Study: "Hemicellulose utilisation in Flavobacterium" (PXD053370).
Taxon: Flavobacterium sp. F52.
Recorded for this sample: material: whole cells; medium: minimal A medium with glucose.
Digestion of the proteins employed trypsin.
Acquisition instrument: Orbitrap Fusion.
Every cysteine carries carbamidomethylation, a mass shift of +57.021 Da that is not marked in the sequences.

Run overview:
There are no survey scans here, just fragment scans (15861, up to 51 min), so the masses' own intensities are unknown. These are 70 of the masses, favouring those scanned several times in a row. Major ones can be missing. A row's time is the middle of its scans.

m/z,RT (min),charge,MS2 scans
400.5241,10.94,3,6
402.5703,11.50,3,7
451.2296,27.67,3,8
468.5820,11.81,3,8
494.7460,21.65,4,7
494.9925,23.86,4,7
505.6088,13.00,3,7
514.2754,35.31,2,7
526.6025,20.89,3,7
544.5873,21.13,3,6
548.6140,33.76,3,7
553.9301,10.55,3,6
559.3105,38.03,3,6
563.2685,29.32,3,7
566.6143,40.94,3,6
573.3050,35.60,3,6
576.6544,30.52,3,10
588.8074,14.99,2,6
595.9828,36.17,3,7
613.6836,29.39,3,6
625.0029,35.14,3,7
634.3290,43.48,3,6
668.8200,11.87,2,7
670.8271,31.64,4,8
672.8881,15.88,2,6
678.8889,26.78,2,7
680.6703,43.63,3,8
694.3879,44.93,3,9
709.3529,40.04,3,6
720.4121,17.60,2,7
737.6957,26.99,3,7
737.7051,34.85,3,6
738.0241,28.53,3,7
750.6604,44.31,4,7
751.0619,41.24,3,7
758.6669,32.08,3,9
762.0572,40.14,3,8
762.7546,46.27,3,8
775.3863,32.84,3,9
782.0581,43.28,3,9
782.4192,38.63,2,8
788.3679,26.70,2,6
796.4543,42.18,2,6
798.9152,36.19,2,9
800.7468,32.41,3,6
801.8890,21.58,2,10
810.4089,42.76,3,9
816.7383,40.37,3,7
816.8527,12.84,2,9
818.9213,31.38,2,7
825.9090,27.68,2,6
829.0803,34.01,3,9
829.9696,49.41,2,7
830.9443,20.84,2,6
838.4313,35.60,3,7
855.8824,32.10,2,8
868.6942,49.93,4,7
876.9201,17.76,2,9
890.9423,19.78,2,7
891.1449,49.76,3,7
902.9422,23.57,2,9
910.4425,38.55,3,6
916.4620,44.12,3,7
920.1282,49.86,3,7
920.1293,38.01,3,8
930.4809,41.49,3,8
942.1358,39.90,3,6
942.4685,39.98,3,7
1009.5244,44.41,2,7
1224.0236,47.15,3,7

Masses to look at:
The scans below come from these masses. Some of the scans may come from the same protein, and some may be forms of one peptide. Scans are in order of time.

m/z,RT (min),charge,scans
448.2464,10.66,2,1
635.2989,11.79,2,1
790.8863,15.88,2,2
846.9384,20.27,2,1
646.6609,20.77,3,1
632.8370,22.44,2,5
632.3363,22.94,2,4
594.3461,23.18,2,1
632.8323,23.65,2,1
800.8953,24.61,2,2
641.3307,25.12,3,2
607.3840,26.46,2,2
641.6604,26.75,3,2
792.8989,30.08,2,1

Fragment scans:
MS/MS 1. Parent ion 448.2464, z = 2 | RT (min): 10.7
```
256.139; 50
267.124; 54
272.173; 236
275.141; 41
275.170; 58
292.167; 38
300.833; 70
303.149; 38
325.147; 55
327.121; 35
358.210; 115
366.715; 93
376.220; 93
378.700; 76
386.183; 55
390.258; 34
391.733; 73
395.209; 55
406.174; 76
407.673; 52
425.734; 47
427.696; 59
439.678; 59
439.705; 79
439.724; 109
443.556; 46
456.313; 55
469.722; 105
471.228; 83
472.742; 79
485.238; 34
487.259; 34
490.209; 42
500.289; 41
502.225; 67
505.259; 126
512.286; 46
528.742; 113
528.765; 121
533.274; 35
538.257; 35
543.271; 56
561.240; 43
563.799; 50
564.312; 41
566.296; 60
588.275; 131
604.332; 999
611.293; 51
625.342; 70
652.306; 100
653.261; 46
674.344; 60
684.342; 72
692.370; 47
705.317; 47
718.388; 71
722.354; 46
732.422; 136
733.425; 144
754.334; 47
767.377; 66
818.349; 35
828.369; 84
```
Fragment assignments: {"b2-NH3": 275.14, "y3": 275.17, "b2": 292.17, "y4-H2O": 358.21, "y7++": 366.72, "y4": 376.22, "y5-H2O": 487.26, "y5": 505.26, "y6": 604.33, "b6-H2O": 674.34, "b6": 692.37, "y7": 732.42}
Top candidate: YKVETAGK, secure

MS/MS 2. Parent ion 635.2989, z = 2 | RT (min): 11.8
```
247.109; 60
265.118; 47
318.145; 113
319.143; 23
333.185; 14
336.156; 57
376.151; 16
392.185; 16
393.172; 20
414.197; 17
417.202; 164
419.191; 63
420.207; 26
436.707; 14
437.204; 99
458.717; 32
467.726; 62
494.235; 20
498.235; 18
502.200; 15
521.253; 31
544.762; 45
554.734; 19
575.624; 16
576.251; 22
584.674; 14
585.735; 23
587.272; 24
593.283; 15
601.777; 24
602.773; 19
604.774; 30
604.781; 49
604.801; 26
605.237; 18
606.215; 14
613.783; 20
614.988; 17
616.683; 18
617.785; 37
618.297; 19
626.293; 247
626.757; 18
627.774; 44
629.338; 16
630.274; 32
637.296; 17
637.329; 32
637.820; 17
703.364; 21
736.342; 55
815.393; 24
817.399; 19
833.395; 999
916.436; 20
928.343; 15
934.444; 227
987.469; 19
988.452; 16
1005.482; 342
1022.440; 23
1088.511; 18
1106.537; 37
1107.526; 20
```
Fragment assignments: {"b2-H2O": 247.11, "b2": 265.12, "b3-H2O": 318.15, "b3": 336.16, "int(TPTN)": 414.20, "y8++": 417.20, "b4-H2O": 419.19, "y4": 420.21, "b4": 437.20, "y9-H2O++": 458.72, "y9++": 467.73, "y10-H2O++": 494.24, "y5": 521.25, "y11-H2O++": 544.76, "precursor-H2O++": 626.29, "int(PTNTSE)": 630.27, "y7": 736.34, "y8-H2O": 815.39, "y8": 833.40, "y9-H2O": 916.44, "y9": 934.44, "y10-H2O": 987.47, "y10-NH3": 988.45, "y10": 1005.48, "y11-H2O": 1088.51, "y11": 1106.54}
Top candidate: YTATPTNTSEGK, secure
Protein: Beta-lactamase-related domain-containing protein (SAMN02927916_0738, A0ABY0LAJ9, Flavobacterium anhuiense)

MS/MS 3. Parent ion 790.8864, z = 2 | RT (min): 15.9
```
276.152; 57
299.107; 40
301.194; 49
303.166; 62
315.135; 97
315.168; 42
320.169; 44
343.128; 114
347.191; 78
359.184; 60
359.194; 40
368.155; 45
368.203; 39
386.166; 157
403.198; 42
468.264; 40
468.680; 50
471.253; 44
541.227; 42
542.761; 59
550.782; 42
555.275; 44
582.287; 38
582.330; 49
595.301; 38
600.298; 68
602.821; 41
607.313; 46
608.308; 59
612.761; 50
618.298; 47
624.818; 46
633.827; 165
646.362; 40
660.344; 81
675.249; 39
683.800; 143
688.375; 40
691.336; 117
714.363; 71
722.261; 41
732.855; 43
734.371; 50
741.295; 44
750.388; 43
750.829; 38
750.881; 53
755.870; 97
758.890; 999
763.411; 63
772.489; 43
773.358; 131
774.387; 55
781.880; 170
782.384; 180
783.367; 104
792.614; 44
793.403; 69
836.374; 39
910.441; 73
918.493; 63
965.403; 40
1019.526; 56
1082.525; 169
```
Fragment assignments: {"y2": 276.15, "y3": 347.19, "b4-H2O": 368.16, "b4": 386.17, "b6-H2O": 582.29, "b6": 600.30, "y5": 607.31, "y11-H2O++": 624.82, "y11++": 633.83, "y12++": 691.34, "precursor-CH4SO++": 758.89, "y6": 763.41, "precursor-H2O++": 781.88, "precursor-NH3++": 782.38, "y7": 910.44, "y9": 1082.53}
Top candidate: AQDAITAM[Oxidation]RPYAEK, secure
Protein: ATP synthase gamma chain (atpG, A0A2N9P8I0, Flavobacterium columnare)

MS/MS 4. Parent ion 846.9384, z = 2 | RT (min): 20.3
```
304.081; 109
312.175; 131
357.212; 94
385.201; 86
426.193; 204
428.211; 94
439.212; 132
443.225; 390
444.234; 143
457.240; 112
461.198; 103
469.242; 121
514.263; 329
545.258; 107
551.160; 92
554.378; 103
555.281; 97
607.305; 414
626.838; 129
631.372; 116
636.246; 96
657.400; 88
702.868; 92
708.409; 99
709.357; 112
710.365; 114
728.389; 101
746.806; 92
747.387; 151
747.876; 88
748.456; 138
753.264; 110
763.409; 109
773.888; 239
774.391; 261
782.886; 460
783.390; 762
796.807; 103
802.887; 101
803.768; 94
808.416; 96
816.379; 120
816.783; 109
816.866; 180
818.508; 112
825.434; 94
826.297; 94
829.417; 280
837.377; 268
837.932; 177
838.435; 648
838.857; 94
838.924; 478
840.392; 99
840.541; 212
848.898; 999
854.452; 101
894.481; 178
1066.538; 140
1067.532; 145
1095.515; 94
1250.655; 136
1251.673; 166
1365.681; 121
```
Compared with scan 3, the neutral mass is about 112.10 Da heavier. Shared peaks include that scan's y5 and y6. Moved by the same mass, divided by the ion's charge: that scan's y12++ to 747.39 (y13++ here).
Fragment assignments: {"int(AITA)": 357.21, "int(MRP)": 385.20, "b4-NH3": 426.19, "int(QDAI)": 428.21, "y7-NH3++": 439.21, "b4": 443.23, "b5": 514.26, "y5": 607.31, "b13++": 709.36, "b7": 728.39, "y13++": 747.39, "y6": 763.41, "b14++": 773.89, "y14-NH3++": 774.39, "y14++": 782.89, "y14++ isotope": 783.39, "precursor-H2O++": 837.93, "precursor-NH3++": 838.44, "y9": 1066.54, "y11": 1250.66, "y12": 1365.68}
Top candidate: KAQDAITAMRPYAEK, secure
Protein: ATP synthase gamma chain (atpG, A0A2N9P8I0, Flavobacterium columnare)

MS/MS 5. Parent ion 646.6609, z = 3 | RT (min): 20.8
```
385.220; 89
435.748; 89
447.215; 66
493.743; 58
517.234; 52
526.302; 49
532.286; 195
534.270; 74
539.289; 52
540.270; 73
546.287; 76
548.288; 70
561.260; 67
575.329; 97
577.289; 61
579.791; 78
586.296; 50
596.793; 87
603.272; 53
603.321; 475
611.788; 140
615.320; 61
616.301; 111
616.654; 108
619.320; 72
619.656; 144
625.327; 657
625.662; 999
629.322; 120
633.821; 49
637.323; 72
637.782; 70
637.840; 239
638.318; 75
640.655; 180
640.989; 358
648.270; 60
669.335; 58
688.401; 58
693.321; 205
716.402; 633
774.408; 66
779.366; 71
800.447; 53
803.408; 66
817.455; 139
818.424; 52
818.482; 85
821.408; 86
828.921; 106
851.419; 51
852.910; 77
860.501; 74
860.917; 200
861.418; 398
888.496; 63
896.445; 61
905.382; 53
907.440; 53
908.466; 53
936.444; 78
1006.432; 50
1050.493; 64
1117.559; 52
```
Fragment assignments: {"b3": 385.22, "b8-H2O++": 435.75, "y4": 447.22, "y9-NH3++": 517.23, "b4": 532.29, "y5": 546.29, "y10++": 561.26, "a5": 575.33, "y11-CH4SO++": 579.79, "b5-NH3": 586.30, "y11-NH3++": 603.27, "b5": 603.32, "y11++": 611.79, "precursor-CH4SO+++": 625.33, "precursor-CH4SO+++ isotope": 625.66, "y6-CH4SO": 629.32, "precursor-H2O+++": 640.66, "precursor-NH3+++": 640.99, "y6": 693.32, "b6": 716.40, "b14++": 803.41, "b7": 817.46, "y7": 821.41, "a8": 860.50, "b15++": 860.92, "b15++ isotope": 861.42, "b8": 888.50, "b16++": 896.45, "y8": 936.44, "y9": 1050.49, "b10": 1117.56}
Top candidate: RVEFAITANDKM[Oxidation]VNDAK, secure
Protein: Outer membrane protein OmpA (SAMN02927916_3701, A0ABY0M434, Flavobacterium anhuiense)

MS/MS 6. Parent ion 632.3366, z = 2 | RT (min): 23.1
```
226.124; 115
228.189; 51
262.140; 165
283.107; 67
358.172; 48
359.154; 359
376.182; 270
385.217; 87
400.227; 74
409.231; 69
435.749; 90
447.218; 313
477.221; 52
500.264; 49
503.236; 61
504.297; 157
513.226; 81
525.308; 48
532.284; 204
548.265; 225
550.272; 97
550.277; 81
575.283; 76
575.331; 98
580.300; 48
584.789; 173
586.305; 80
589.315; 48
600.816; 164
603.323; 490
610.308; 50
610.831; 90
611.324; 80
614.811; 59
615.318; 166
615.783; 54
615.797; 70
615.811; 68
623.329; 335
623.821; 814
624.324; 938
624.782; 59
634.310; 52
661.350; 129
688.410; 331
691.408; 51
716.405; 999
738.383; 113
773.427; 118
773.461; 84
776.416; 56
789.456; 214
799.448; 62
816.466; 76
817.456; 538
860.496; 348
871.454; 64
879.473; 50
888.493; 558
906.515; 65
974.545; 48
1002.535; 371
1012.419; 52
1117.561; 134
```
Against scan 5, this peptide measures about 674.30 Da lighter. The peaks in common include that scan's b3, b4, b5, b6, b7, b8 and b10. Moved by the same mass: scan 5's y8 to 262.14 (y2 here), y9 to 376.18 (y3 here).
Fragment assignments: {"y2": 262.14, "y3-H2O": 358.17, "y3-NH3": 359.15, "y3": 376.18, "b3": 385.22, "b7-H2O++": 400.23, "b7++": 409.23, "b8-H2O++": 435.75, "y4": 447.22, "b4": 532.28, "y5": 548.27, "b10-H2O++": 550.28, "a5": 575.33, "b5": 603.32, "precursor-H2O++": 623.33, "precursor-NH3++": 623.82, "precursor-NH3++ isotope": 624.32, "y6": 661.35, "a6": 688.41, "b6": 716.41, "a7": 789.46, "b7-H2O": 799.45, "b7": 817.46, "a8": 860.50, "b8": 888.49, "a9": 974.55, "b9": 1002.54, "b10": 1117.56}
Top candidate: RVEFAITANDK, secure
Protein: Outer membrane protein OmpA (SAMN02927916_3701, A0ABY0M434, Flavobacterium anhuiense)

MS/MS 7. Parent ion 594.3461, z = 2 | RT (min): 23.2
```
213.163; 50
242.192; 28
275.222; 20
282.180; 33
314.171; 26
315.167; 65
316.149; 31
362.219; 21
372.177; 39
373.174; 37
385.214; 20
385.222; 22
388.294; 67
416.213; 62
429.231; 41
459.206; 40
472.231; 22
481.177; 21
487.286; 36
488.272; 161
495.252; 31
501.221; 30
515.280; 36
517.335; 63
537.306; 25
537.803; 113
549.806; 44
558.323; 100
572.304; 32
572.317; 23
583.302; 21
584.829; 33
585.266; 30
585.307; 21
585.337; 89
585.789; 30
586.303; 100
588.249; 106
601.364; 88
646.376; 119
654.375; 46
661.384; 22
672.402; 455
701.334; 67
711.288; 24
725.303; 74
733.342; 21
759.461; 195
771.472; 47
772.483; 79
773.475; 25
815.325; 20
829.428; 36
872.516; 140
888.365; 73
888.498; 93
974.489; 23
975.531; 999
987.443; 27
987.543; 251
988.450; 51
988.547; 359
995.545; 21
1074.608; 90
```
Fragment assignments: {"b2": 213.16, "b3-H2O": 282.18, "b4": 429.23, "y8++": 488.27, "y9++": 537.80, "precursor-H2O++": 585.34, "y5": 646.38, "y6": 759.46, "y7": 888.50, "y8": 975.53, "b9-H2O": 995.55, "y9": 1074.61}
Top candidate: IVSEITELKR, uncertain
Protein: UDP-3-O-acylglucosamine N-acyltransferase (lpxD, A0AA94F108, Flavobacterium columnare), if the peptide is right

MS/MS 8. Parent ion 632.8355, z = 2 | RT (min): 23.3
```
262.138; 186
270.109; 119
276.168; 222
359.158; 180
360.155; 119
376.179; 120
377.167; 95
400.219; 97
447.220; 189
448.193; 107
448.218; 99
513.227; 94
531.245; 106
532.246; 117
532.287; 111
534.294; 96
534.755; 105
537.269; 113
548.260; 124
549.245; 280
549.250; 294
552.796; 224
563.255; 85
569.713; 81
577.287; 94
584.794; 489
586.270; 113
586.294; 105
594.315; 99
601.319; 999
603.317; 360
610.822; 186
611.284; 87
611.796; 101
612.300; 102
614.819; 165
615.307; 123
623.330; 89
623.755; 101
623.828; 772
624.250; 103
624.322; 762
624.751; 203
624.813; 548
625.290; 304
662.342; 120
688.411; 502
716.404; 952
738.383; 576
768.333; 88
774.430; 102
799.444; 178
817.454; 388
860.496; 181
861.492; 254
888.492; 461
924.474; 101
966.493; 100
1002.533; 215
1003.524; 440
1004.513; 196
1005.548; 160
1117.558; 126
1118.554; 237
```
Fragment assignments: none made
Top candidate: no peptide assigned
Several fragments fit a peptide of similar m/z: RVEFAITANDK (2+), giving y2 262.14, y4 447.22, b4 532.29, b7 817.45, b8 888.49, b9 1002.53, b10 1117.56

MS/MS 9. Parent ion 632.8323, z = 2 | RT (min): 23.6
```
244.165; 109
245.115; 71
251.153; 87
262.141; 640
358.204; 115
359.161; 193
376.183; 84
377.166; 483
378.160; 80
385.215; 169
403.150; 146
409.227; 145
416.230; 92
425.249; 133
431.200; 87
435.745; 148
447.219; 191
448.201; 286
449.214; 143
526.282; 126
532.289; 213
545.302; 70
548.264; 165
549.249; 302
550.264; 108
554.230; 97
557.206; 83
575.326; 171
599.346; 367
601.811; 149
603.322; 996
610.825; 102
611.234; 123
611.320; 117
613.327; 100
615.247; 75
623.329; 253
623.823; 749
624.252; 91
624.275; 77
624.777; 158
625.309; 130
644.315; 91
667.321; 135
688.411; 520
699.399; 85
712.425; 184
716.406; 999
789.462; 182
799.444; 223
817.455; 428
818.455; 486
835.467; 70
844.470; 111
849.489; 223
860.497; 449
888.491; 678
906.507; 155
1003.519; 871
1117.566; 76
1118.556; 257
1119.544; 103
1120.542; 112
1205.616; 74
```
Compared with scan 6, the neutral mass is about 0.99 Da heavier. Shared peaks include that scan's b3, b4, b5, b6, b7, b7++, b8 and y2. Shifted by that mass: that scan's b9 to 1003.52, b10 to 1118.56, y3 to 377.17, y4 to 448.20, y5 to 549.25.
Fragment assignments: {"y2-NH3": 245.12, "y2": 262.14, "int(VEF)": 376.18, "y3": 377.17, "b3": 385.22, "b7++": 409.23, "b8-H2O++": 435.75, "int(VEFA)": 447.22, "y4": 448.20, "b4": 532.29, "y5": 549.25, "a5": 575.33, "b5": 603.32, "precursor-H2O++": 623.82, "y6-H2O": 644.32, "a6": 688.41, "b6": 716.41, "a7": 789.46, "b7-H2O": 799.44, "b7": 817.46, "a8": 860.50, "b8": 888.49, "b9": 1003.52, "b10": 1118.56}
Top candidate: RVEFAITAN[Deamidated]DK, secure
Protein: Outer membrane protein OmpA (SAMN02927916_3701, A0ABY0M434, Flavobacterium anhuiense)

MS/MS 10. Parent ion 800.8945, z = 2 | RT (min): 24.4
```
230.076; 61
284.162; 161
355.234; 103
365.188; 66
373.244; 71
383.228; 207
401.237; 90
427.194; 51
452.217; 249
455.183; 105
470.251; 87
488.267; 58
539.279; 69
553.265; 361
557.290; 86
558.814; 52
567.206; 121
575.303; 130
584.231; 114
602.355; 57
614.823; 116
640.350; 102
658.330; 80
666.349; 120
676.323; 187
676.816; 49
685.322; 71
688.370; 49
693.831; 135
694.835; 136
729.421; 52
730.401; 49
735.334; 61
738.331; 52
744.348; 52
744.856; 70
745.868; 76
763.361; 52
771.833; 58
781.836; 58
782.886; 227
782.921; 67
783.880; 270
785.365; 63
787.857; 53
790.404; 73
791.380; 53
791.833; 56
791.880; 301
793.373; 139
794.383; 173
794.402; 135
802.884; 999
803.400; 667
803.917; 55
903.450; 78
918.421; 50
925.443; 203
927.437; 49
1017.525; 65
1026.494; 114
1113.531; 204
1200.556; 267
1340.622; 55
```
Fragment assignments: {"b3-H2O": 284.16, "y3": 365.19, "a4": 373.24, "b4-H2O": 383.23, "b4": 401.24, "y4": 452.22, "b5": 488.27, "y5": 553.27, "b6-H2O": 557.29, "b6": 575.30, "b7-H2O": 658.33, "y6": 666.35, "y13-NH3++": 685.32, "y13++": 693.83, "y14++": 744.35, "y14++ isotope": 744.86, "precursor-H2O++": 791.88, "y7": 794.40, "b9-NH3": 918.42, "y8": 925.44, "y9": 1026.49, "y10": 1113.53, "y11": 1200.56}
Top candidate: ITSVSSTMQITSAM[Oxidation]K, secure
Protein: ATP synthase gamma chain (atpG, A0A2N9P8I0, Flavobacterium columnare)

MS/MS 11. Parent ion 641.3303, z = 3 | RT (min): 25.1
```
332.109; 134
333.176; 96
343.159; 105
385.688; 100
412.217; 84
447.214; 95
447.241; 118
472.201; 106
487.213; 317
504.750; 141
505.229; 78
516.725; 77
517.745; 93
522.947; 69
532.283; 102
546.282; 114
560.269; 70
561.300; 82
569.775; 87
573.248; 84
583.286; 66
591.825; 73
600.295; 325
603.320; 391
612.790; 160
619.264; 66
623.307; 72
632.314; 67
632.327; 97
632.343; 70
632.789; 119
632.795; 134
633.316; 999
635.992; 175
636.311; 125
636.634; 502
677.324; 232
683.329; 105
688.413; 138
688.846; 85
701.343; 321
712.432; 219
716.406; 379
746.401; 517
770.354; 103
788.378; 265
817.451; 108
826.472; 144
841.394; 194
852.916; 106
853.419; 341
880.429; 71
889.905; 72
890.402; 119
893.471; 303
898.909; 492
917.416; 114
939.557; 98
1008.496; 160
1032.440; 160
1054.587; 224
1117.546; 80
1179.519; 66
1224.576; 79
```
Compared with scan 5, this peptide measures about 15.99 Da lighter. Shared peaks include that scan's b4, b5, b6, b7, b10, y4 and y5. Moved by the same mass, divided by the ion's charge: scan 5's b15++ to 852.92, y6 to 677.32.
Fragment assignments: {"y3": 333.18, "y4": 447.21, "y9++": 517.75, "b4": 532.28, "y5": 546.28, "b5": 603.32, "y6": 677.32, "a6": 688.41, "b12++": 688.85, "b6": 716.41, "b7": 817.45, "b15++": 852.92, "b10": 1117.55}
Top candidate: RVEFAITANDKMVNDAK, secure
Protein: Outer membrane protein OmpA (SAMN02927916_3701, A0ABY0M434, Flavobacterium anhuiense)

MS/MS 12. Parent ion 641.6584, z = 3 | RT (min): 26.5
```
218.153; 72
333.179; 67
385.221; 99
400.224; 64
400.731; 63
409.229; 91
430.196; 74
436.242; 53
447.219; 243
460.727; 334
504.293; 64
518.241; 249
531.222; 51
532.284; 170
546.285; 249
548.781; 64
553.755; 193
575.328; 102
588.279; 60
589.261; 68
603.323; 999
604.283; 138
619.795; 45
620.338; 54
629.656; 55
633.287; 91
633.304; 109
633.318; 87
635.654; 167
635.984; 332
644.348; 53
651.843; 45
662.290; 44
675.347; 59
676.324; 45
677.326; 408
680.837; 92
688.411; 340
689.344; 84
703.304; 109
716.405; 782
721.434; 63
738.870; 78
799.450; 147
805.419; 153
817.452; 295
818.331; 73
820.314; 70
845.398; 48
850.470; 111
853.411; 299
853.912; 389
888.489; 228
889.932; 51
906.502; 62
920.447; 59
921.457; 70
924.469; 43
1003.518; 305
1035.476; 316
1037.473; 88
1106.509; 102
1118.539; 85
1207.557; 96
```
Against scan 11, this peptide measures about 0.98 Da heavier. Shared peaks include that scan's b4, b5, b6, b7, y3, y4, y5 and y6. Shifted by that mass, divided by the ion's charge: scan 11's b10 to 1118.54, b12++ to 689.34, b15++ to 853.41, y9++ to 518.24.
Fragment assignments: {"y3": 333.18, "b3": 385.22, "b7-H2O++": 400.22, "b7++": 409.23, "y4-NH3": 430.20, "y4": 447.22, "y8++": 460.73, "a4": 504.29, "y9++": 518.24, "b4": 532.28, "y5": 546.29, "y10++": 553.76, "a5": 575.33, "b5": 603.32, "y11++": 604.28, "precursor-H2O+++": 635.65, "precursor-NH3+++": 635.98, "y6": 677.33, "b12-NH3++": 680.84, "a6": 688.41, "b12++": 689.34, "b6": 716.41, "b13++": 738.87, "b7-H2O": 799.45, "y7": 805.42, "b7": 817.45, "b15++": 853.41, "b15++ isotope": 853.91, "b8": 888.49, "y8": 920.45, "y8 isotope": 921.46, "b9": 1003.52, "y9": 1035.48, "y10": 1106.51, "b10": 1118.54, "y11": 1207.56}
Top candidate: RVEFAITAN[Deamidated]DKMVNDAK, secure
Protein: Outer membrane protein OmpA (SAMN02927916_3701, A0ABY0M434, Flavobacterium anhuiense)

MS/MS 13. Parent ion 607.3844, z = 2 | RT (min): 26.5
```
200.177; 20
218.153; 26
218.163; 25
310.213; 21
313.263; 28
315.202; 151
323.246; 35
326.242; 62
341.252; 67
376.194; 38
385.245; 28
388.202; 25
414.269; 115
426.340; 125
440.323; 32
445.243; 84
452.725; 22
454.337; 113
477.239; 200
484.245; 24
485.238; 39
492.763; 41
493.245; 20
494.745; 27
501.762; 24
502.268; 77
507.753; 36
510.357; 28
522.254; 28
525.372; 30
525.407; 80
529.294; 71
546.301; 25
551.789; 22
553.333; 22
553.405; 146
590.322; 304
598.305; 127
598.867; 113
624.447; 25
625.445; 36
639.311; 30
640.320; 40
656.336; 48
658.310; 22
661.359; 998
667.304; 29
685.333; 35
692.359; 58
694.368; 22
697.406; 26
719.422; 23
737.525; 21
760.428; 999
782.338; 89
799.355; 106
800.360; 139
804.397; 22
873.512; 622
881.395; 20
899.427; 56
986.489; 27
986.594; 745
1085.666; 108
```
Fragment assignments: {"a2": 200.18, "b3-H2O": 323.25, "int(VLL)": 326.24, "b3": 341.25, "y3": 376.19, "int(VAIT)": 385.25, "a4": 426.34, "b4": 454.34, "y4": 477.24, "a5": 525.41, "b5": 553.41, "y5": 590.32, "precursor-NH3++": 598.87, "b6": 624.45, "y6": 661.36, "b7": 737.53, "y7": 760.43, "y8": 873.51, "y9": 986.59, "y10": 1085.67}
Top candidate: KVLLVAITSNR, favoured; else KVLIVAITSNR, outside chance
Mass alone cannot separate the I and L versions.
Protein: ATP synthase gamma chain (atpG, A0A2N9P8I0, Flavobacterium columnare)

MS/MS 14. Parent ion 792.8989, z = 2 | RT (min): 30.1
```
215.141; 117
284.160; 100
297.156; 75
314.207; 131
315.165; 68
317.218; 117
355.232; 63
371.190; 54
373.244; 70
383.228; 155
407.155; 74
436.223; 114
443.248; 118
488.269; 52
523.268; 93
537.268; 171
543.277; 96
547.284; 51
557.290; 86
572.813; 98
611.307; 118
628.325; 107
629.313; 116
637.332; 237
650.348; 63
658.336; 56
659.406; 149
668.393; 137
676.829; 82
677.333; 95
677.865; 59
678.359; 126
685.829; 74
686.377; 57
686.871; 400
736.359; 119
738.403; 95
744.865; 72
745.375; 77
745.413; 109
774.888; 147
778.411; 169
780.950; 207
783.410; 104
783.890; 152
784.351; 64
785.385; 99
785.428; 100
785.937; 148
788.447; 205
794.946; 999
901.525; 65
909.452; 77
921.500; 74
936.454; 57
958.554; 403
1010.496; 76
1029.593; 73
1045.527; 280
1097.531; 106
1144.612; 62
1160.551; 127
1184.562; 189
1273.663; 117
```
Compared with scan 10, the neutral mass is about 15.99 Da lighter. Shared peaks include scan 10's b5. Shifted by that mass: scan 10's y4 to 436.22, y5 to 537.27, y6 to 650.35, y7 to 778.41, y8 to 909.45.
Fragment assignments: {"b2": 215.14, "b3-H2O": 284.16, "b4-H2O": 383.23, "int(SSTM)": 407.16, "y4": 436.22, "b5": 488.27, "y5": 537.27, "b6-H2O": 557.29, "y6": 650.35, "b7-H2O": 658.34, "y13-H2O++": 676.83, "y13-H2O++ isotope": 677.33, "y13++": 685.83, "y14++": 736.36, "y7": 778.41, "precursor-H2O++": 783.89, "y8": 909.45, "y9": 1010.50, "y10": 1097.53, "y11": 1184.56}
Top candidate: ITSVSSTMQITSAMK, secure
Protein: ATP synthase gamma chain (atpG, A0A2N9P8I0, Flavobacterium columnare)
Looks chimeric with: TIVENAGLEGSVVVAK (2+), giving b3 314.21, y3 317.22, b4 443.25, b6 628.33, y7 659.41, y8 788.45, y10 958.55, y11 1029.59

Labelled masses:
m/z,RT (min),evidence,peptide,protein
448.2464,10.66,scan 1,YKVETAGK,-
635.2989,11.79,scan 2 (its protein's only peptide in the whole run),YTATPTNTSEGK,Beta-lactamase-related domain-containing protein (A0ABY0LAJ9) (rests on one peptide)
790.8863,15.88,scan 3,AQDAITAM[Oxidation]RPYAEK,atpG
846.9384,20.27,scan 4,KAQDAITAMRPYAEK,atpG
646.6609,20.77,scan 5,RVEFAITANDKM[Oxidation]VNDAK,Outer membrane protein OmpA (A0ABY0M434)
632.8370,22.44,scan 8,unassigned,-
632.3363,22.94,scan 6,RVEFAITANDK,Outer membrane protein OmpA (A0ABY0M434)
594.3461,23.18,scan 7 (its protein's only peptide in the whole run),IVSEITELKR (only a guess),"lpxD, if the peptide is right (rests on one peptide)"
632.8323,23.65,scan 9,RVEFAITAN[Deamidated]DK,Outer membrane protein OmpA (A0ABY0M434)
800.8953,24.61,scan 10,ITSVSSTMQITSAM[Oxidation]K,atpG
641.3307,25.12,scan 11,RVEFAITANDKMVNDAK,Outer membrane protein OmpA (A0ABY0M434)
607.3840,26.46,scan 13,KVLLVAITSNR (I or L uncertain),atpG
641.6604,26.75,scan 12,RVEFAITAN[Deamidated]DKMVNDAK,Outer membrane protein OmpA (A0ABY0M434)
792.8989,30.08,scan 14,ITSVSSTMQITSAMK,atpG

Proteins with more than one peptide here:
- Scans 3, 4, 10, 13 and 14: 4 peptides of ATP synthase gamma chain (atpG, A0A2N9P8I0, Flavobacterium columnare). These scans cover residues 11-25, 34-48 and 76-86 of its 286 residues.
- Scans 5, 6, 9, 11 and 12: 2 peptides of Outer membrane protein OmpA (SAMN02927916_3701, A0ABY0M434, Flavobacterium anhuiense). These scans cover residues 210-226 of its 231 residues.